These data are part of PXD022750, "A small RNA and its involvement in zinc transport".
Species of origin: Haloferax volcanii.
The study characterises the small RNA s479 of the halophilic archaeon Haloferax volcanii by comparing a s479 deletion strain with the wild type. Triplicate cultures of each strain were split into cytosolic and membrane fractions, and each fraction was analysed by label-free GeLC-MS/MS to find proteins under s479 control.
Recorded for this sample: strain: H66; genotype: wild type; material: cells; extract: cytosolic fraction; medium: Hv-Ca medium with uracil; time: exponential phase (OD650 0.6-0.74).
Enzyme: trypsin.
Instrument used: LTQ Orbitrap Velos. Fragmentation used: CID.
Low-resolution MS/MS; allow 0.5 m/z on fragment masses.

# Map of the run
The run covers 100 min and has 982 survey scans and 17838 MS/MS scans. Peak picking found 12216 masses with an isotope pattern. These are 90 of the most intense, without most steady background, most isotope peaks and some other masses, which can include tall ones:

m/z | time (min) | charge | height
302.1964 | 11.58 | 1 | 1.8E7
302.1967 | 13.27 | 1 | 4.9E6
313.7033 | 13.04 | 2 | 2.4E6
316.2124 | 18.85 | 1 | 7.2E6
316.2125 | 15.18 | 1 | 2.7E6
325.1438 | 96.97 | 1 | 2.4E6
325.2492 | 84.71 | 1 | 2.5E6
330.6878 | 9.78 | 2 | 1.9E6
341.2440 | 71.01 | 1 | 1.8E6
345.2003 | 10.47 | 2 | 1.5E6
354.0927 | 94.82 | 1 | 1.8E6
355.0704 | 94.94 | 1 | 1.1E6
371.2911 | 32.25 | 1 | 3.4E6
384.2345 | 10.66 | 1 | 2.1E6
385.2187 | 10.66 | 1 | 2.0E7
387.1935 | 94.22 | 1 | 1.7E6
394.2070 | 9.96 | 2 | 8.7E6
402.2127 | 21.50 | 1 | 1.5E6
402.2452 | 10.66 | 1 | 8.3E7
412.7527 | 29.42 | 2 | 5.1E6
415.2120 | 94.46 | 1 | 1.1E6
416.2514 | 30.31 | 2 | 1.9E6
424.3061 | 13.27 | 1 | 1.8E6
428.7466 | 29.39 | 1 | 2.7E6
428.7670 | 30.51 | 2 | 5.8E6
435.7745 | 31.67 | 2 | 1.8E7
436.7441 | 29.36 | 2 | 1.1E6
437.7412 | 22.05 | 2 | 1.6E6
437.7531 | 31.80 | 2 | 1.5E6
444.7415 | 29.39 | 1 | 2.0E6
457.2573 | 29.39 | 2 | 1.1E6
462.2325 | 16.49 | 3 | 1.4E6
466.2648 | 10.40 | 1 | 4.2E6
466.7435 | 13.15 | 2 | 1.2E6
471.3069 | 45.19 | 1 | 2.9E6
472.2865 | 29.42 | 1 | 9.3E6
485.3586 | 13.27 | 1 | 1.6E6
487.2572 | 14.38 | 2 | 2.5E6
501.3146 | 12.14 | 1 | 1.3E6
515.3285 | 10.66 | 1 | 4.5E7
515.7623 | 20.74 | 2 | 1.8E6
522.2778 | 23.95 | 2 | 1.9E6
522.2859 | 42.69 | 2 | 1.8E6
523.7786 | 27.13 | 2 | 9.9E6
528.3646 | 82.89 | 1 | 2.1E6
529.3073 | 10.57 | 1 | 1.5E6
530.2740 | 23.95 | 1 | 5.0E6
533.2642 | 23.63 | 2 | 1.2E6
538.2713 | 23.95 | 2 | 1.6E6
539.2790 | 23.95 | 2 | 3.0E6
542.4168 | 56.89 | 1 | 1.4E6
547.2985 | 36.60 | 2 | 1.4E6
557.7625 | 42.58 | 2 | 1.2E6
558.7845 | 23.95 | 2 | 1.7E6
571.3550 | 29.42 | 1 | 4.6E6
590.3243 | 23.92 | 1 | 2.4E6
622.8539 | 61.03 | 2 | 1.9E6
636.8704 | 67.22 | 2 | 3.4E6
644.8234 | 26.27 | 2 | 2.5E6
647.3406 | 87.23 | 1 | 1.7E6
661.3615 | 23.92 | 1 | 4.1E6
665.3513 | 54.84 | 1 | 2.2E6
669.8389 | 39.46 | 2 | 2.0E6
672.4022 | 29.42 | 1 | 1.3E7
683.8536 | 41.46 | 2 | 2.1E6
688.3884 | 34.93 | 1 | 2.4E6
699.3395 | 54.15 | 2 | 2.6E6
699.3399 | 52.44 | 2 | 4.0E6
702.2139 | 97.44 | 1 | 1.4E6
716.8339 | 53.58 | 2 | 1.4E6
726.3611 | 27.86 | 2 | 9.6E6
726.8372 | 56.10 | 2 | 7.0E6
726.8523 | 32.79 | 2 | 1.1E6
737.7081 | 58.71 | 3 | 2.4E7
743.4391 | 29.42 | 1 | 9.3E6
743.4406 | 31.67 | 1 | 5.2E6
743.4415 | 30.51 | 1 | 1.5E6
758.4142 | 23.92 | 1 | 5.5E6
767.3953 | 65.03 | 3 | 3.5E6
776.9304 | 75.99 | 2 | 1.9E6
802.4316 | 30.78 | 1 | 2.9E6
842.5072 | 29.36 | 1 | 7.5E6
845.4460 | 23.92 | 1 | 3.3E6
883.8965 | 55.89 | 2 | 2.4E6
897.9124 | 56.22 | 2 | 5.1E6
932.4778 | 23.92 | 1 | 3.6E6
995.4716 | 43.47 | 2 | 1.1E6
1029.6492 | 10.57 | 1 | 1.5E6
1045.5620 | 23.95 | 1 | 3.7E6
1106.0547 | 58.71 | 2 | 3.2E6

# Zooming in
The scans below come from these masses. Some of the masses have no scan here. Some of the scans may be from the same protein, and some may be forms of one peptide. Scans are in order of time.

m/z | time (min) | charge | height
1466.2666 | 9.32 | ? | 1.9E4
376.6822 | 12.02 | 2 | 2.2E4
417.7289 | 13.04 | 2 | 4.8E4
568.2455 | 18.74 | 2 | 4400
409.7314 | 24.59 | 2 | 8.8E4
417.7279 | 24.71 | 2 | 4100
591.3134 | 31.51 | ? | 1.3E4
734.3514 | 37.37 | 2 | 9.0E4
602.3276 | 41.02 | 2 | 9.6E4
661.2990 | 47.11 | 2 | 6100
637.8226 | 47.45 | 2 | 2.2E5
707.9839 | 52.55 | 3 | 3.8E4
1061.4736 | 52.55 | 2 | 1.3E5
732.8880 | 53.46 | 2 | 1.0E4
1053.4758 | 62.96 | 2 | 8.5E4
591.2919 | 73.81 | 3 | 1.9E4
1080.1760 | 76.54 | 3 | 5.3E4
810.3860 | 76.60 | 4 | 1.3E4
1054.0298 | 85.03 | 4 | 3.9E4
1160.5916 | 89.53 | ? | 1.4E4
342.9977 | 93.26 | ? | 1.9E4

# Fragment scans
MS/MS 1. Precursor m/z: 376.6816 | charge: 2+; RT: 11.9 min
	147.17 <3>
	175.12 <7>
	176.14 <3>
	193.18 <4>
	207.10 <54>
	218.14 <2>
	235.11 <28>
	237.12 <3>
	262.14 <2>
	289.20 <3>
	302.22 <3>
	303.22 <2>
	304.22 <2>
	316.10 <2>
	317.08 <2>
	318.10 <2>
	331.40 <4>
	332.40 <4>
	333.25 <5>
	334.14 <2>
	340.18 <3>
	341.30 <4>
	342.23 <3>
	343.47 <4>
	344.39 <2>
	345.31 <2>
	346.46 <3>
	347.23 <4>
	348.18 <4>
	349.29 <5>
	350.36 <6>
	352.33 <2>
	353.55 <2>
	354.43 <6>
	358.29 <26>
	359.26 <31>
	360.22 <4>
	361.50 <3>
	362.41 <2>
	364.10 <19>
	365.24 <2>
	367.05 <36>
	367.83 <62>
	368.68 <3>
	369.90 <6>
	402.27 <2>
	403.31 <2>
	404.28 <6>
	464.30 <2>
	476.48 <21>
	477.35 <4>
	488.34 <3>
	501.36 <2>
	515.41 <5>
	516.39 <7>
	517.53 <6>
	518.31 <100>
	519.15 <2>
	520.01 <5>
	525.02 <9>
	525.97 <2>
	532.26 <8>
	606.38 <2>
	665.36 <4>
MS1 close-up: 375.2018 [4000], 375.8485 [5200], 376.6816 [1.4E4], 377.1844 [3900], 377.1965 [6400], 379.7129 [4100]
Fragment ions: [(518.31, "y5+"), (367.83, "precursor-H2O++"), (207.10, "a2+"), (235.11, "b2+"), (404.28, "y4+"), (349.29, "b3+"), (665.36, "y6+"), (289.20, "y3+"), (147.17, "y1+"), (519.15, "y5+ isotope")]
Putative IDs:
1. SFNDAAK 0.99
From: BMP family protein (JK351_01470, A0A8T5CVQ1)

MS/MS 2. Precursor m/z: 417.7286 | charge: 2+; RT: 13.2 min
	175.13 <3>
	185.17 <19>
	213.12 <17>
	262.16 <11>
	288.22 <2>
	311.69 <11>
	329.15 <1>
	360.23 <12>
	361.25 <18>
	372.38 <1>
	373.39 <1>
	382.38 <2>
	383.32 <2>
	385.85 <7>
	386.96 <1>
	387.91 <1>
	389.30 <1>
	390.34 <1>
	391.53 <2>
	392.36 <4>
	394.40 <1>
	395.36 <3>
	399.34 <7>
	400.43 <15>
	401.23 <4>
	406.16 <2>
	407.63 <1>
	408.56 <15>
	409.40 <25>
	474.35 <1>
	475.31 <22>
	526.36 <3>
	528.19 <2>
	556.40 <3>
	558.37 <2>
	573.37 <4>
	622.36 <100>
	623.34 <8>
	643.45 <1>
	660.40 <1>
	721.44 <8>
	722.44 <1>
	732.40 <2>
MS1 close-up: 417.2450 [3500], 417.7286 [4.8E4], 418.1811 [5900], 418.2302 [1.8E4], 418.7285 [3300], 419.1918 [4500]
Fragment ions: [(622.36, "y5+"), (475.31, "y4+"), (185.17, "a2+"), (361.25, "y3+"), (213.12, "b2+"), (408.56, "precursor-H2O++"), (360.23, "b3+"), (311.69, "y5++"), (262.16, "y2+"), (721.44, "y6+"), (623.34, "y5+ isotope"), (573.37, "b5+"), (556.40, "b5-NH3+"), (175.13, "y1+"), (722.44, "y6+ isotope")]
Putative IDs:
1. IVM(ox)NVSR 0.99
From: Probable cobalt-precorrin-6B C(15)-methyltransferase (decarboxylating) (cbiT, A0A384L292)

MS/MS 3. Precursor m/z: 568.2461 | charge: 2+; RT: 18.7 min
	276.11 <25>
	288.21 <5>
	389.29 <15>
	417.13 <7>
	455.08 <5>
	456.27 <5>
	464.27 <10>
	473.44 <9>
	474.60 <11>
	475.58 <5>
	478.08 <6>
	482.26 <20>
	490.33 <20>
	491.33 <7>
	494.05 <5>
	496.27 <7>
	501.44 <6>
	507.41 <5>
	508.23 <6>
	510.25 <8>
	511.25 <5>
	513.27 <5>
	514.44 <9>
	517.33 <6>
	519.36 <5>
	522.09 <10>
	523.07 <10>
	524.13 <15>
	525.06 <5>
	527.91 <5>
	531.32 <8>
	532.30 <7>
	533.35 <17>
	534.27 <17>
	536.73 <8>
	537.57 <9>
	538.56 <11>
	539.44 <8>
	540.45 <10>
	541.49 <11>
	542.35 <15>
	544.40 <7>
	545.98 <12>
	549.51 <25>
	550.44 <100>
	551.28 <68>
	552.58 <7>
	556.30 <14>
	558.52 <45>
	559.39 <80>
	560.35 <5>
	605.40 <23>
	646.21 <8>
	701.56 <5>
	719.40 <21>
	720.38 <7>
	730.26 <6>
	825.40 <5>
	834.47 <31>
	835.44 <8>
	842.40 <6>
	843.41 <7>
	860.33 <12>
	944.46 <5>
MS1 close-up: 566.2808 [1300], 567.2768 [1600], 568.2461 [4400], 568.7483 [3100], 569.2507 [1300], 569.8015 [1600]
Fragment ions: [(559.39, "precursor-H2O++"), (834.47, "y7+"), (276.11, "y2+"), (605.40, "y5+"), (719.40, "y6+"), (482.26, "y8++"), (490.33, "y4+"), (389.29, "y3+"), (860.33, "b8+"), (646.21, "b6+"), (835.44, "y7+ isotope"), (720.38, "y6+ isotope"), (843.41, "b8-NH3+"), (417.13, "b4+"), (491.33, "y4+ isotope"), (842.40, "b8-H2O+"), (730.26, "b7-NH3+"), (944.46, "b9-NH3+"), (513.27, "b5-H2O+")]
Putative IDs:
1. GDEDNDTLTR 0.99
From: Threonine--tRNA ligase (thrS, A0A8T5CEY6)

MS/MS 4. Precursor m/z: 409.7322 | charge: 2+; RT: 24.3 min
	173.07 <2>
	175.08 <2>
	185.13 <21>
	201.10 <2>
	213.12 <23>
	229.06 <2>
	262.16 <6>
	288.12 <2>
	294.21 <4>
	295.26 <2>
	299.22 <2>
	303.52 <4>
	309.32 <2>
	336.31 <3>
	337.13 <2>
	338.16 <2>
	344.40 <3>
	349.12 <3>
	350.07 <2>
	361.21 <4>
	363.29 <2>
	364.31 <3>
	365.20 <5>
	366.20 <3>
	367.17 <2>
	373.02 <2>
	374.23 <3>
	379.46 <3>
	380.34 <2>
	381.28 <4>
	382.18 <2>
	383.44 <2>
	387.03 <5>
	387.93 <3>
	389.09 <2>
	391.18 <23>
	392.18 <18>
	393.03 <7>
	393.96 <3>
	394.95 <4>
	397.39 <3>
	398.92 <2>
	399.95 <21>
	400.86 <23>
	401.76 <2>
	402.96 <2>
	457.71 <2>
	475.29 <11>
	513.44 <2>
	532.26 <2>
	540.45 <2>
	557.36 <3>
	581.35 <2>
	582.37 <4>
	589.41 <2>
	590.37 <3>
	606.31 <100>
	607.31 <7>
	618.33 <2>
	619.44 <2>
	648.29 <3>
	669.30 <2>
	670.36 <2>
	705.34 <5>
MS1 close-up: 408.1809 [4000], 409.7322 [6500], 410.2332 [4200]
Relative to scan 2, this peptide measures about 15.99 Da lighter. Shared peaks include scan 2's b2+, y1+, y2+, y3+ and y4+. Shifted by that mass: that scan's b5+ to 557.36, y5+ to 606.31, y6+ to 705.34.
Fragment ions: [(606.31, "y5+"), (213.12, "b2+"), (400.86, "precursor-H2O++"), (185.13, "a2+"), (475.29, "y4+"), (607.31, "y5+ isotope"), (262.16, "y2+"), (705.34, "y6+"), (361.21, "y3+"), (557.36, "b5+"), (175.08, "y1+")]
Putative IDs:
1. IVMNVSR 0.99
From: Probable cobalt-precorrin-6B C(15)-methyltransferase (decarboxylating) (cbiT, A0A384L292)

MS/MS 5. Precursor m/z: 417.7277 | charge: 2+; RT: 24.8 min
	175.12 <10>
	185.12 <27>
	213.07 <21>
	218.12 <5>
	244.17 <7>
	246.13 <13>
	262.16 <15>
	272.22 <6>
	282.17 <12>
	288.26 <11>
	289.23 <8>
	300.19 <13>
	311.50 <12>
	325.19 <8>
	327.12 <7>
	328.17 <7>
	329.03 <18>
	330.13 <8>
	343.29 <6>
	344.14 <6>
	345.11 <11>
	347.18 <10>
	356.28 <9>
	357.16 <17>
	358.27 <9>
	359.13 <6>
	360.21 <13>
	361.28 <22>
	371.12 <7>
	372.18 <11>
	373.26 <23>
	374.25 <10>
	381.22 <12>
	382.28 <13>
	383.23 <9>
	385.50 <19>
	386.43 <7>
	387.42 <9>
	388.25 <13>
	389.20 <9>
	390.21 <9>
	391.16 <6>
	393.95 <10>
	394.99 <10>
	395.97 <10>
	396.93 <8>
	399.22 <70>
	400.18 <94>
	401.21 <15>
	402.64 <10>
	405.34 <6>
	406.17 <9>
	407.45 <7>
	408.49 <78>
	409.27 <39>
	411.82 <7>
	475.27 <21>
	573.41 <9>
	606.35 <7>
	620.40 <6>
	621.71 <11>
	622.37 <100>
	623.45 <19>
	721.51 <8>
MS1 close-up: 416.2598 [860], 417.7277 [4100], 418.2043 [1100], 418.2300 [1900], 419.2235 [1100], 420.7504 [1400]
Same precursor as scan 2, but 12 min later. The peaks in common include scan 2's b3+, b5+, y1+, y2+, y3+, y4+, y5+ and y6+.
Fragment ions: [(622.37, "y5+"), (408.49, "precursor-H2O++"), (185.12, "a2+"), (361.28, "y3+"), (475.27, "y4+"), (213.07, "b2+"), (623.45, "y5+ isotope"), (262.16, "y2+"), (360.21, "b3+"), (175.12, "y1+"), (573.41, "b5+"), (721.51, "y6+"), (244.17, "y2-H2O+"), (344.14, "y3-NH3+"), (343.29, "y3-H2O+")]
Putative IDs:
1. IVM(ox)NVSR 0.99
From: Probable cobalt-precorrin-6B C(15)-methyltransferase (decarboxylating) (cbiT, A0A384L292)

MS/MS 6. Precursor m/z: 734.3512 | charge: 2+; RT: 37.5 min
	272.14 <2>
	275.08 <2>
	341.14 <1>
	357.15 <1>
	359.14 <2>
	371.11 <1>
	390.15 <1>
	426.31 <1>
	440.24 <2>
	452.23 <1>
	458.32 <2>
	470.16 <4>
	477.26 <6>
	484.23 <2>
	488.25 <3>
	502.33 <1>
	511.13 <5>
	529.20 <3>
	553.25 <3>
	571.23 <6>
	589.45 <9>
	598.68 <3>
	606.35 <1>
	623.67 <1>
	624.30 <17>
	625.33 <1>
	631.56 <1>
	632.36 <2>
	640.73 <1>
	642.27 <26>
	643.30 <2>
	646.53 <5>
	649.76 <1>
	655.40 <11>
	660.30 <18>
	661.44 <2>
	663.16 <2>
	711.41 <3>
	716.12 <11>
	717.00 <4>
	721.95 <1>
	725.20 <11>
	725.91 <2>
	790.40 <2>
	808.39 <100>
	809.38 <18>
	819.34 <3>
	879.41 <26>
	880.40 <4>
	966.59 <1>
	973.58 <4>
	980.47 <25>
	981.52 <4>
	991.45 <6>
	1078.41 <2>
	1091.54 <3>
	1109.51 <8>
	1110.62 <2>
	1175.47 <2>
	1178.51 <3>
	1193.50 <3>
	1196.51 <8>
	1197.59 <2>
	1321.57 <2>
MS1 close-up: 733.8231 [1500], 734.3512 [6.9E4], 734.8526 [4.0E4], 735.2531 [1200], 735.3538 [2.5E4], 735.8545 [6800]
Fragment ions: [(808.39, "y7+"), (879.41, "y8+"), (642.27, "b7-H2O+"), (980.47, "y9+"), (660.30, "b7+"), (809.38, "y7+ isotope"), (624.30, "y5+"), (725.20, "precursor-H2O++"), (655.40, "y12++"), (589.45, "b6+"), (1196.51, "y11+"), (1109.51, "y10+"), (477.26, "y4+"), (991.45, "b10+"), (571.23, "b6-H2O+"), (470.16, "b5-H2O+"), (981.52, "y9+ isotope"), (973.58, "b10-H2O+"), (880.40, "y8+ isotope"), (488.25, "b5+"), (1193.50, "b12+"), (598.68, "y11++"), (711.41, "y6+"), (1178.51, "y11-H2O+"), (1091.54, "y10-H2O+"), (790.40, "y7-H2O+"), (1078.41, "b11+"), (1321.57, "b13+"), (275.08, "y2+"), (1110.62, "y10+ isotope"), (1197.59, "y11+ isotope"), (661.44, "b7+ isotope"), (625.33, "y5+ isotope")]
Putative IDs:
1. SALSETAPSFSDQK 0.99
From: BMP family protein (JK351_01470, A0A8T5CVQ1)

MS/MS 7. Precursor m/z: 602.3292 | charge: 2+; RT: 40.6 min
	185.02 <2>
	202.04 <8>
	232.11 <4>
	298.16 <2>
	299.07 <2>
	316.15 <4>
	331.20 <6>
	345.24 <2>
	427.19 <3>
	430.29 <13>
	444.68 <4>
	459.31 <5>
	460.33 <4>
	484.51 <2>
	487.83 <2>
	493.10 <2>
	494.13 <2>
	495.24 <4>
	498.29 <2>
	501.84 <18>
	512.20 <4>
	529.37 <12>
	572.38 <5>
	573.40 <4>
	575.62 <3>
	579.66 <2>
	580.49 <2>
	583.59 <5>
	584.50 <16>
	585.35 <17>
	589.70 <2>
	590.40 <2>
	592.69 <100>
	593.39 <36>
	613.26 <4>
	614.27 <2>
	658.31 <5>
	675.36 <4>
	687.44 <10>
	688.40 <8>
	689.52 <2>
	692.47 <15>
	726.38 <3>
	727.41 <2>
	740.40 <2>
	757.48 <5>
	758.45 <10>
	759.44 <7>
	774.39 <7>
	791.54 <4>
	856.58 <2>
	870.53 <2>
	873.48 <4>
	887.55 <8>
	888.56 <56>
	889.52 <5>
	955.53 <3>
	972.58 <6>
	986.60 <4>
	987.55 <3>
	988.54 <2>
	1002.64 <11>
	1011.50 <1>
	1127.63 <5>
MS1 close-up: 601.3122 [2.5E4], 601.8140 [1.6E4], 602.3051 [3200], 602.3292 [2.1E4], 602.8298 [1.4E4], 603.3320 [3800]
Fragment ions: [(888.56, "y8+"), (593.39, "precursor-H2O++"), (501.84, "y9++"), (692.47, "y6+"), (430.29, "y4+"), (529.37, "y5+"), (1002.64, "y9+"), (202.04, "b2+"), (774.39, "b7+"), (972.58, "b9+"), (331.20, "y3+"), (757.48, "b7-NH3+"), (889.52, "y8+ isotope"), (658.31, "b6-NH3+"), (232.11, "y2+"), (495.24, "b5-NH3+"), (316.15, "b3+"), (873.48, "b8+"), (512.20, "b5+"), (791.54, "y7+"), (955.53, "b9-NH3+"), (185.02, "b2-NH3+"), (298.16, "b3-H2O+"), (870.53, "y8-H2O+"), (856.58, "b8-NH3+")]
Putative IDs:
1. SNNPVYVVVGR 0.99
From: Probable cobalt-precorrin-6B C(15)-methyltransferase (decarboxylating) (cbiT, A0A384L292)

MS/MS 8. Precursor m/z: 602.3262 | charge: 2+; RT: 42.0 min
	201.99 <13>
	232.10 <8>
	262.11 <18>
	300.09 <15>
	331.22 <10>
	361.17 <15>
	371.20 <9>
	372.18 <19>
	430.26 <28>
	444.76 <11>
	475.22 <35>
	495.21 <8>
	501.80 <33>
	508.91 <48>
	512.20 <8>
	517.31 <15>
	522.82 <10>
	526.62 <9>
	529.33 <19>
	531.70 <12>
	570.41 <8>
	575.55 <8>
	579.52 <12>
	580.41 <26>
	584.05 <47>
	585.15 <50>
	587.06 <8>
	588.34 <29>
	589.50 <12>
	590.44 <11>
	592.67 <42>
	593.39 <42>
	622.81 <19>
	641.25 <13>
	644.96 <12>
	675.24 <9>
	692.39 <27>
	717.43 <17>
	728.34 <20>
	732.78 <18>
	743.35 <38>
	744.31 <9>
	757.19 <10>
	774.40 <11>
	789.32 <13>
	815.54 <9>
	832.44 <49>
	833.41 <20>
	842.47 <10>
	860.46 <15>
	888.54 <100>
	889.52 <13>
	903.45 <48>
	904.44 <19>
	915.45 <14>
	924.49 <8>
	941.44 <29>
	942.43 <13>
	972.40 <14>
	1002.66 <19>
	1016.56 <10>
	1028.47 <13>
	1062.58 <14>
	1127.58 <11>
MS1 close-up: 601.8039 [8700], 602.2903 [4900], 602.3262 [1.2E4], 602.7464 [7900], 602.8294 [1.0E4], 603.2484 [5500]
Same precursor as scan 7. Recurring here: scan 7's y2+, y3+, y4+, y5+, y6+, y8+, y9+ and y9++.
Fragment ions: [(888.54, "y8+"), (593.39, "precursor-H2O++"), (501.80, "y9++"), (430.26, "y4+"), (692.39, "y6+"), (529.33, "y5+"), (1002.66, "y9+"), (972.40, "b9+"), (201.99, "b2+"), (889.52, "y8+ isotope"), (774.40, "b7+"), (444.76, "y8++"), (331.22, "y3+"), (675.24, "b6+"), (495.21, "b5-NH3+"), (232.10, "y2+"), (512.20, "b5+")]
Putative IDs:
1. SNNPVYVVVGR 0.99
From: Probable cobalt-precorrin-6B C(15)-methyltransferase (decarboxylating) (cbiT, A0A384L292)

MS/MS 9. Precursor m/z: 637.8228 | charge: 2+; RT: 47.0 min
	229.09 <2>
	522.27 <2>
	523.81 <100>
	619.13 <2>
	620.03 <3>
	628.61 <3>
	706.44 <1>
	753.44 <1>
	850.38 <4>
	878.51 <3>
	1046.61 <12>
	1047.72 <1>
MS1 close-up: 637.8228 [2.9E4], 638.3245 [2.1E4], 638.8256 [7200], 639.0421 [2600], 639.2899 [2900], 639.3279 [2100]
Fragment ions: [(523.81, "y10++"), (1046.61, "y10+"), (878.51, "y8+"), (522.27, "y4+"), (229.09, "b2+"), (753.44, "b8+"), (706.44, "y6+"), (1047.72, "y10+ isotope")]
Putative IDs:
1. VEPAGDAIEAFR 0.90
From: Probable cobalt-precorrin-6B C(15)-methyltransferase (decarboxylating) (cbiT, A0A384L292)

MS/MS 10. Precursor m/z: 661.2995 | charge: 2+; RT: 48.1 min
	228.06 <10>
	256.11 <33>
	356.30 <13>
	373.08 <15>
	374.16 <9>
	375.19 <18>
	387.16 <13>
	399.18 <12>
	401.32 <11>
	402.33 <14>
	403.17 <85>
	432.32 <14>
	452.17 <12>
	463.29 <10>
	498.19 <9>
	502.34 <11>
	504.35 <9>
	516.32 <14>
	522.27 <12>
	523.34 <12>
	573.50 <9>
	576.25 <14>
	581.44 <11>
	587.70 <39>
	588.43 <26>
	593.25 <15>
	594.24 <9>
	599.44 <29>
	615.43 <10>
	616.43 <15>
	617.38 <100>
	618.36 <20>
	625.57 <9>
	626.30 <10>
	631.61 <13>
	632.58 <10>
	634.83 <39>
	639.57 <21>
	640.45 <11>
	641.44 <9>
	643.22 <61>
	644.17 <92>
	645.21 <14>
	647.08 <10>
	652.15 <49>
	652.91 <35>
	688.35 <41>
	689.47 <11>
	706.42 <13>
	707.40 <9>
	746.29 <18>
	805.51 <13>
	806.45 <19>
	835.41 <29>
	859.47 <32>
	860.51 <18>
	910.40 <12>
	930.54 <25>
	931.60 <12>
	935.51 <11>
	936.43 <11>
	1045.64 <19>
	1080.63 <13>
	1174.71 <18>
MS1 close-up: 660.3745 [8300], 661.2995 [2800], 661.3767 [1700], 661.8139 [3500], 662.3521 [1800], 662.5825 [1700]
Fragment ions: [(652.15, "precursor-H2O++"), (859.47, "b7+"), (599.44, "b5+"), (930.54, "b8+"), (1045.64, "b9+"), (746.29, "b6+"), (860.51, "b7+ isotope"), (1174.71, "b10+"), (576.25, "y5+"), (387.16, "b3+"), (931.60, "b8+ isotope"), (581.44, "b5-H2O+"), (935.51, "y8+"), (463.29, "y4+")]
Putative IDs:
1. RTEPDFLADEE 0.99
From: Threonine--tRNA ligase (thrS, A0A8T5CEY6)

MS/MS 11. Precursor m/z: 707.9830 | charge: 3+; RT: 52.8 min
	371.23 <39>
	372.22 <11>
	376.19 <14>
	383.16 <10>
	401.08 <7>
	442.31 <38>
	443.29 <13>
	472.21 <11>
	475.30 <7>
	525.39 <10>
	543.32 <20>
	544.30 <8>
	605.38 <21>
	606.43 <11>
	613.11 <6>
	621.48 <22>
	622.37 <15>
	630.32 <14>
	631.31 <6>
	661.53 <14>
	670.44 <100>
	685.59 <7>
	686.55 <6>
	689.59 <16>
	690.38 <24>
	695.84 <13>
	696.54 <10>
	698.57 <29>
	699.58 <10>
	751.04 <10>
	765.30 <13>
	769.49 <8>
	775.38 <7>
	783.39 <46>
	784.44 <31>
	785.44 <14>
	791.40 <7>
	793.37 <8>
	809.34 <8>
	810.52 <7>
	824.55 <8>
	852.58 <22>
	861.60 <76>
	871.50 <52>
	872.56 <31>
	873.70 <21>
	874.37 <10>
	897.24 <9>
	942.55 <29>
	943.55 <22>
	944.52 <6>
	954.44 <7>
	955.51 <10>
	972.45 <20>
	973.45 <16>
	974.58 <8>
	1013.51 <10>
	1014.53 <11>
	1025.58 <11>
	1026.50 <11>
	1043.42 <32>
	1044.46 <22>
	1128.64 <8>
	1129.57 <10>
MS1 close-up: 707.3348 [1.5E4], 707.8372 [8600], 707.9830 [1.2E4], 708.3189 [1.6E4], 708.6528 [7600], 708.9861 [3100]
Fragment ions: [(670.44, "y13++ or b7+"), (861.60, "y17++"), (783.39, "b8+"), (605.38, "y6-NH3+"), (376.19, "y4+"), (765.30, "b8-H2O+"), (606.43, "y6-NH3+ isotope"), (955.51, "y9+"), (751.04, "b15++"), (874.37, "b17++"), (383.16, "b4-H2O+"), (897.24, "y18++"), (824.55, "b16++"), (769.49, "y7+"), (475.30, "y5+"), (401.08, "b4+")]
Putative IDs:
1. EAEAPDGLPTDADAM(ox)FVGGSR 0.99
From: Probable cobalt-precorrin-6B C(15)-methyltransferase (decarboxylating) (cbiT, A0A384L292)

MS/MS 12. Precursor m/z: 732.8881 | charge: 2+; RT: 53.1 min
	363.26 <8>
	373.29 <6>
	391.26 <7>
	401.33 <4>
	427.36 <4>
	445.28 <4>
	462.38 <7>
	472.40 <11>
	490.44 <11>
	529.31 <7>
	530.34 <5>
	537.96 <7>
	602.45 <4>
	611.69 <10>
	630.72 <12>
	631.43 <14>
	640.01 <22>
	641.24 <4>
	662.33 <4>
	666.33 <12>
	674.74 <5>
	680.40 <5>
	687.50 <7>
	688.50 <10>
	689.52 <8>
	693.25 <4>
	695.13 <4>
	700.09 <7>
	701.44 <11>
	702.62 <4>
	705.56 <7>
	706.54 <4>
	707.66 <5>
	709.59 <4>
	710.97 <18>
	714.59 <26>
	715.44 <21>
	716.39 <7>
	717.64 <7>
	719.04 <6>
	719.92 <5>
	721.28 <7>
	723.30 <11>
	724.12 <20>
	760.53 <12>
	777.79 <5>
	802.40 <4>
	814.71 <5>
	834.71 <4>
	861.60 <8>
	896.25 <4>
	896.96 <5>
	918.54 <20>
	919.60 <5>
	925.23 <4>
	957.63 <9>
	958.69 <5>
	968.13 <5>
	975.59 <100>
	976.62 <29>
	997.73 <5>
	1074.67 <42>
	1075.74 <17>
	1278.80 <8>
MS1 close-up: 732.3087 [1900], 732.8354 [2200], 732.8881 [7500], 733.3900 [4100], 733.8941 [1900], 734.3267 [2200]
Fragment ions: [(975.59, "y9+"), (1074.67, "y10+"), (976.62, "y9+ isotope"), (640.01, "y12++"), (724.12, "precursor-H2O++"), (918.54, "y8+"), (1075.74, "y10+ isotope"), (631.43, "y5+"), (760.53, "y6+"), (490.44, "b5+"), (472.40, "b5-H2O+"), (611.69, "y11++"), (957.63, "y9-H2O+"), (363.26, "a4+"), (861.60, "y7+"), (1278.80, "y12+"), (705.56, "b8+"), (391.26, "b4+"), (537.96, "y10++"), (687.50, "b8-H2O+"), (529.31, "b6-H2O+"), (462.38, "a5+"), (373.29, "b4-H2O+"), (958.69, "y9-H2O+ isotope"), (919.60, "y8+ isotope"), (401.33, "y3+"), (706.54, "b8+ isotope")]
Putative IDs:
1. SVGFVGGTETELIR 0.99
From: BMP family protein (JK351_01470, A0A8T5CVQ1)

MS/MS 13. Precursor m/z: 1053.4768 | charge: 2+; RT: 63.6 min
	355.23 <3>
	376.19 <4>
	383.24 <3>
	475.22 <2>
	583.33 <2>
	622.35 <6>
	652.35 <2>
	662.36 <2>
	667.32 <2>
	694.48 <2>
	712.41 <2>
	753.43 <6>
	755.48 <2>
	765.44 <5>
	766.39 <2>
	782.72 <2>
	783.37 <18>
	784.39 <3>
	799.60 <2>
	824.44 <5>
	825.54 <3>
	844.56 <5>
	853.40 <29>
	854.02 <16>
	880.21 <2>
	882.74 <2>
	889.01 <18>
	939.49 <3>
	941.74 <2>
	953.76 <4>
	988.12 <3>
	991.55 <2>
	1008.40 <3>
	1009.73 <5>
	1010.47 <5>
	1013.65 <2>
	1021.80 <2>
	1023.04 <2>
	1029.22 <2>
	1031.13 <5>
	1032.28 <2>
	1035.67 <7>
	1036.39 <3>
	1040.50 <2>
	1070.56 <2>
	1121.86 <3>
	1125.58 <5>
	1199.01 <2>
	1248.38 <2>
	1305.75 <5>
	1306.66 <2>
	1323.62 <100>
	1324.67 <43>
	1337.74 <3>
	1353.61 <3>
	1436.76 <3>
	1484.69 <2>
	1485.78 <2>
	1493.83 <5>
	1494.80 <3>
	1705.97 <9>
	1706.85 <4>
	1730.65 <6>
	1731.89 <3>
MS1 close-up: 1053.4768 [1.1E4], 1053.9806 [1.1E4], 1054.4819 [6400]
Compared with scan 11, this peptide measures about 15.99 Da lighter. Recurring here: scan 11's b8+, y4+ and y5+. Moved by the same mass, divided by the ion's charge: scan 11's y7+ to 753.43, y9+ to 939.49, y17++ to 853.40, y18++ to 889.01.
Fragment ions: [(1323.62, "y13+"), (1324.67, "y13+ isotope"), (853.40, "y17++"), (889.01, "y18++"), (783.37, "b8+"), (1705.97, "y17+"), (622.35, "y6+"), (1730.65, "b17+"), (753.43, "y7+"), (1125.58, "y11+"), (1010.47, "y10+"), (765.44, "b8-H2O+"), (1493.83, "y15+"), (1305.75, "y13-H2O+"), (824.44, "y8+"), (376.19, "y4+"), (1706.85, "y17+ isotope"), (784.39, "b8+ isotope"), (939.49, "y9+"), (383.24, "b4-H2O+"), (1494.80, "y15+ isotope"), (1436.76, "y14+"), (825.54, "y8+ isotope"), (1353.61, "b14+"), (652.35, "b7-H2O+"), (755.48, "a8+"), (662.36, "y13++"), (475.22, "y5+"), (1485.78, "b15+ isotope"), (1484.69, "b15+")]
Putative IDs:
1. EAEAPDGLPTDADAMFVGGSR 0.99
From: Probable cobalt-precorrin-6B C(15)-methyltransferase (decarboxylating) (cbiT, A0A384L292)

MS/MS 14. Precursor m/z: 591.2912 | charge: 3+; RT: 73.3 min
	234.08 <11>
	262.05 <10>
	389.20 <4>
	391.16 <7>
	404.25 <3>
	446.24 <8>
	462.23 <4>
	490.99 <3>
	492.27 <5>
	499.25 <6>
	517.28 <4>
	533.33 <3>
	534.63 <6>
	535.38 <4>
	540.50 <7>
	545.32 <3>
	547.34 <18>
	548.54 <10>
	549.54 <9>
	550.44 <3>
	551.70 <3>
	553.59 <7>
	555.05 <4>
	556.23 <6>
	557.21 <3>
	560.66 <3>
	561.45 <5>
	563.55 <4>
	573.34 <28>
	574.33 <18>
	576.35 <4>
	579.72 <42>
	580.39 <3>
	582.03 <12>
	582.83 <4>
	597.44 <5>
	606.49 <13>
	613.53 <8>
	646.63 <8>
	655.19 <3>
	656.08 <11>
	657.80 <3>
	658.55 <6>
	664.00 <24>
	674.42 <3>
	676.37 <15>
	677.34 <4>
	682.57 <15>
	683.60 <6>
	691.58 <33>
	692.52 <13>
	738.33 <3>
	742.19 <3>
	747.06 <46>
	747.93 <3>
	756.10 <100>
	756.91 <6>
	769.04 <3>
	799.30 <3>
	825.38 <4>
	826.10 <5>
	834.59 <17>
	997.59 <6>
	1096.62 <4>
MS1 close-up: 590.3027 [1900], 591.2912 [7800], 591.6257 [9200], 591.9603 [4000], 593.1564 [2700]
Fragment ions: [(756.10, "y14++"), (747.06, "y14-H2O++"), (691.58, "y13++"), (664.00, "b12++"), (547.34, "y5+"), (676.37, "y6+"), (682.57, "y13-H2O++"), (606.49, "y11++"), (656.08, "y12++"), (234.08, "a2+"), (262.05, "b2+"), (446.24, "y4+"), (391.16, "b3+"), (499.25, "b9++"), (997.59, "b9+"), (492.27, "y9++"), (677.34, "y6+ isotope"), (462.23, "b4+"), (1096.62, "b10+"), (389.20, "y3+"), (674.42, "b6+")]
Putative IDs:
1. NFEAVLDHAVETGVDR 0.99
From: Probable cobalt-precorrin-6B C(15)-methyltransferase (decarboxylating) (cbiT, A0A384L292)

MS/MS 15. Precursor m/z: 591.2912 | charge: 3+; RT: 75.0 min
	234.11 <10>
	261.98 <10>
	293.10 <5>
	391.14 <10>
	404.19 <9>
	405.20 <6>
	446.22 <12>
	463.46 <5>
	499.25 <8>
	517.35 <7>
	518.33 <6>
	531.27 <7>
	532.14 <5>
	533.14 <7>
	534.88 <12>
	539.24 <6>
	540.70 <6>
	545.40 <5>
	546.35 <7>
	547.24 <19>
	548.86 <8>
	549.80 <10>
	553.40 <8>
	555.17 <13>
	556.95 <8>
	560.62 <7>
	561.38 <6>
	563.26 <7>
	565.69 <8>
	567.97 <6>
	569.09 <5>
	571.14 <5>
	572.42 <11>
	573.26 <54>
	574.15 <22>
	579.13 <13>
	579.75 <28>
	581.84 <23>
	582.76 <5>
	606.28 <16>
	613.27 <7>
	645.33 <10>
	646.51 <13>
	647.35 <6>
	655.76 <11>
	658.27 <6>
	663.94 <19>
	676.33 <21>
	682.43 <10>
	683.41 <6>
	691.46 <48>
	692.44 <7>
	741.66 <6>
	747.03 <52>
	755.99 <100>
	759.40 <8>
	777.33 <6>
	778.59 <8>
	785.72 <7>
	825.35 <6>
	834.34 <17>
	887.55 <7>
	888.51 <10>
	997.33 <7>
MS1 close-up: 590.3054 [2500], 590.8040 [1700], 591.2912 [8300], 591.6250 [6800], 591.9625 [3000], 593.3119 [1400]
Same precursor as scan 14, but 2 min later. Recurring here: that scan's b12++, y4+, y5+, y6+, y11++, y12++, y13++ and y14++.
Fragment ions: [(755.99, "y14++"), (747.03, "y14-H2O++"), (691.46, "y13++"), (676.33, "y6+"), (547.24, "y5+"), (663.94, "b12++"), (606.28, "y11++"), (446.22, "y4+"), (655.76, "y12++"), (261.98, "b2+"), (234.11, "a2+"), (682.43, "y13-H2O++"), (549.80, "y10++"), (391.14, "b3+"), (499.25, "b9++"), (548.86, "b10++"), (613.27, "b11++"), (658.27, "y6-H2O+")]
Putative IDs:
1. NFEAVLDHAVETGVDR 0.99
From: Probable cobalt-precorrin-6B C(15)-methyltransferase (decarboxylating) (cbiT, A0A384L292)

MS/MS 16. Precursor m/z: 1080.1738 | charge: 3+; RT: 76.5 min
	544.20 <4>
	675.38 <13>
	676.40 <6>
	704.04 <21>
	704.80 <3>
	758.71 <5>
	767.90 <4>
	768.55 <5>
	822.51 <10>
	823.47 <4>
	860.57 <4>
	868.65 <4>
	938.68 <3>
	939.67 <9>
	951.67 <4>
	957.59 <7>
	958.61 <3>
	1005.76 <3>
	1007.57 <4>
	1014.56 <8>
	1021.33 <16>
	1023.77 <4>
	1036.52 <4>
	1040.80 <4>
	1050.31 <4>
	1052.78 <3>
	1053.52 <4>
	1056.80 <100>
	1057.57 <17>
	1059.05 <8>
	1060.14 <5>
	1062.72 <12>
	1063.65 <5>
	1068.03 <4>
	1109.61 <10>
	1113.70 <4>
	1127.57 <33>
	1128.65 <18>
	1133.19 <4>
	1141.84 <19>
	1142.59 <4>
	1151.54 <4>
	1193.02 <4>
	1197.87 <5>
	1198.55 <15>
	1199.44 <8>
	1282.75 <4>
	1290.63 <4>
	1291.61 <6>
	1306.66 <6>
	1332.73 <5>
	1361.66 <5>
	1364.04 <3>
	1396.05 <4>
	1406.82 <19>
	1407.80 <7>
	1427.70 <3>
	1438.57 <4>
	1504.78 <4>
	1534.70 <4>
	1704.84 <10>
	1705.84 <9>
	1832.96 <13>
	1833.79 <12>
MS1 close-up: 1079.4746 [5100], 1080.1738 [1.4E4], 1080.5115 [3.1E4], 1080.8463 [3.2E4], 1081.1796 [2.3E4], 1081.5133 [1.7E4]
Fragment ions: [(1056.80, "y18++"), (1127.57, "b11+"), (704.04, "y12++"), (1141.84, "y20++"), (1406.82, "y12+"), (1128.65, "b11+ isotope"), (1021.33, "y17++"), (1198.55, "b12+ or y21++"), (675.38, "y5+"), (1832.96, "b17+"), (1833.79, "b17+ isotope"), (1062.72, "y8-H2O+"), (1109.61, "b11-H2O+"), (822.51, "y6+"), (1704.84, "b16+"), (1705.84, "b16+ isotope"), (939.67, "y16++"), (1014.56, "b10+"), (957.59, "b9+"), (1407.80, "y12+ isotope"), (676.40, "y5+ isotope"), (1291.61, "y11-H2O+"), (1361.66, "b13+"), (951.67, "y7+"), (823.47, "y6+ isotope"), (1151.54, "y9+"), (767.90, "y13++"), (1282.75, "b24++"), (958.61, "b9+ isotope")]
Putative IDs:
1. GIEQAESELGIAYDEVQPSAAEEFPQFQR 0.90
From: BMP family protein (JK351_01470, A0A8T5CVQ1)

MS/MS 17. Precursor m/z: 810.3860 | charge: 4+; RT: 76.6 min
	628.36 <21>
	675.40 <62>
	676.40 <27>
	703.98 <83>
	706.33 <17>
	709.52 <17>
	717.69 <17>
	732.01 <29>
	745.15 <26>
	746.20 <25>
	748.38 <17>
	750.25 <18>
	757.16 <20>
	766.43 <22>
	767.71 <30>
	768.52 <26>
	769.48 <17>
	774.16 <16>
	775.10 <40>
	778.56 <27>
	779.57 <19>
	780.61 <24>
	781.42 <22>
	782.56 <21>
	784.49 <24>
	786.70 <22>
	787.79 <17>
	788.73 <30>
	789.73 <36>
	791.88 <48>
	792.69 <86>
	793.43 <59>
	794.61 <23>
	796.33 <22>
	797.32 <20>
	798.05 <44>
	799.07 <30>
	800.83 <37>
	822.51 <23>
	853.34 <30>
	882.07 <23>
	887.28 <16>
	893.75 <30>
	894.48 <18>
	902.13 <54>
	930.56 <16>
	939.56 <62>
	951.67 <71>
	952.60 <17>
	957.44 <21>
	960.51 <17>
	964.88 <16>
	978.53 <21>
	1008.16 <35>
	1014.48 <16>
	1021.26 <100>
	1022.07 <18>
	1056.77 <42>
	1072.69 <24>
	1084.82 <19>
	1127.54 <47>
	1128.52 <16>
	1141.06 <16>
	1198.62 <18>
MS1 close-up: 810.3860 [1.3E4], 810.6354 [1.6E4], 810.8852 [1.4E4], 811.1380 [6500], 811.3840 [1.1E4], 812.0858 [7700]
Same neutral mass as scan 16, at another charge and at about the same time. Recurring here: that scan's b11+, y5+, y6+, y7+, y12++, y16++, y17++ and y18++.
Fragment ions: [(1021.26, "y17++"), (703.98, "y12++"), (951.67, "y7+"), (939.56, "y16++"), (675.40, "y5+"), (1127.54, "b11+"), (1056.77, "y18++"), (853.34, "b16++"), (676.40, "y5+ isotope"), (882.07, "y15++"), (822.51, "y6+"), (628.36, "b6+"), (957.44, "b9+"), (1198.62, "b12+"), (952.60, "y7+ isotope"), (1128.52, "b11+ isotope"), (1014.48, "b10+")]
Putative IDs:
1. GIEQAESELGIAYDEVQPSAAEEFPQFQR 0.90
From: BMP family protein (JK351_01470, A0A8T5CVQ1)

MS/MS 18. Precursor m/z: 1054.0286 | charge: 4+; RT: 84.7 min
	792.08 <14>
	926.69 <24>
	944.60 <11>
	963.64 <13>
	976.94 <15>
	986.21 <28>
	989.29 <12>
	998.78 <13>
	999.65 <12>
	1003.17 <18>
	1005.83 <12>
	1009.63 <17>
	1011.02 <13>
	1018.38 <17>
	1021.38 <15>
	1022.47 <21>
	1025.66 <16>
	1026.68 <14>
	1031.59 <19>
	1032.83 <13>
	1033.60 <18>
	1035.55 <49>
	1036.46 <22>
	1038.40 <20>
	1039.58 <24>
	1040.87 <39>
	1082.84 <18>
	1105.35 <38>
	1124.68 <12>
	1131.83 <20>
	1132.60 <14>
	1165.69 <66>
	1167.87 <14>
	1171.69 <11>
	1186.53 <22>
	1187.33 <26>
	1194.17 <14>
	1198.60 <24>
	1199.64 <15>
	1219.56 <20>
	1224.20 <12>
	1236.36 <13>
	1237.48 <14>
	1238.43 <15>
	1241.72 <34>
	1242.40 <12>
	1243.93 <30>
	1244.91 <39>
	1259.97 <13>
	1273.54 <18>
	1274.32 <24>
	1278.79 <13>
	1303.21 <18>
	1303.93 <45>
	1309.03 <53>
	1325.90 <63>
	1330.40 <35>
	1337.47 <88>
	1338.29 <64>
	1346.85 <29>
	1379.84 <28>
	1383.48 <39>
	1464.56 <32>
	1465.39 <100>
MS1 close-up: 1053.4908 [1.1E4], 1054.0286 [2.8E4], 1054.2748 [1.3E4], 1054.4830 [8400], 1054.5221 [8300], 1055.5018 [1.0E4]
Fragment ions: [(1309.03, "b37+++"), (1330.40, "b26++"), (1243.93, "y22++"), (1379.84, "b27++"), (1187.33, "y21++"), (1022.47, "y8+"), (1219.56, "y10-H2O+"), (1273.54, "b25++"), (1237.48, "y10+ or b35+++"), (1167.87, "b23++"), (1224.20, "b24++")]
Putative IDs:
1. DTVAGVVDGELVDKETPLHDGADLVIVTDQSDEYLDVLR with an M+2 precursor 0.45
2. something unlisted 0.55
From: Threonine--tRNA ligase (thrS, A0A8T5CEY6), if the peptide is right

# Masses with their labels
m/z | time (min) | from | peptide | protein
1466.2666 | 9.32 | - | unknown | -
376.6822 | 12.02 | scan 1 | SFNDAAK | BMP family protein (A0A8T5CVQ1)
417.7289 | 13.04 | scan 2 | IVM(ox)NVSR | cbiT
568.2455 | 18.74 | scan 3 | GDEDNDTLTR | thrS
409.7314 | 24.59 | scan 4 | IVMNVSR | cbiT
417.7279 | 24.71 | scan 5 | IVM(ox)NVSR | cbiT
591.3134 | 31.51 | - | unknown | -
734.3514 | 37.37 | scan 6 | SALSETAPSFSDQK | BMP family protein (A0A8T5CVQ1)
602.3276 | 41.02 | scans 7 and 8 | SNNPVYVVVGR | cbiT
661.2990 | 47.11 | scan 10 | RTEPDFLADEE | thrS
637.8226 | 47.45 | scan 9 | VEPAGDAIEAFR | cbiT
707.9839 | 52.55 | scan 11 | EAEAPDGLPTDADAM(ox)FVGGSR | cbiT
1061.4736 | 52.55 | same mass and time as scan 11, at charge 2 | EAEAPDGLPTDADAM(ox)FVGGSR | cbiT
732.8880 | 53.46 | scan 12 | SVGFVGGTETELIR | BMP family protein (A0A8T5CVQ1)
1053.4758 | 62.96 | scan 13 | EAEAPDGLPTDADAMFVGGSR | cbiT
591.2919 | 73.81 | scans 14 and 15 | NFEAVLDHAVETGVDR | cbiT
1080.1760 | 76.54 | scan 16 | GIEQAESELGIAYDEVQPSAAEEFPQFQR | BMP family protein (A0A8T5CVQ1)
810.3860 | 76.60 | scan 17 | GIEQAESELGIAYDEVQPSAAEEFPQFQR | BMP family protein (A0A8T5CVQ1)
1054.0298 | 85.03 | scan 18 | DTVAGVVDGELVDKETPLHDGADLVIVTDQSDEYLDVLR with an M+2 precursor (only a guess) | thrS, if the peptide is right
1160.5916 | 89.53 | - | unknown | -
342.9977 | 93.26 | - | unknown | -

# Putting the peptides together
- Scans 1, 6, 12, 16 and 17: 4 peptides of BMP family protein (JK351_01470, A0A8T5CVQ1). These scans cover residues 75-81, 83-111, 133-146 and 198-211 of its 377 residues.
- Scans 2, 4, 5, 7, 8, 9, 11, 13, 14 and 15: 5 peptides of Probable cobalt-precorrin-6B C(15)-methyltransferase (decarboxylating) (cbiT, A0A384L292). These scans cover residues 86-141 and 168-178 of its 184 residues.
- Scans 3 and 10: 2 peptides of Threonine--tRNA ligase (thrS, A0A8T5CEY6). These scans cover residues 207-216 and 633-643 of its 643 residues. Scan 18 may belong here too.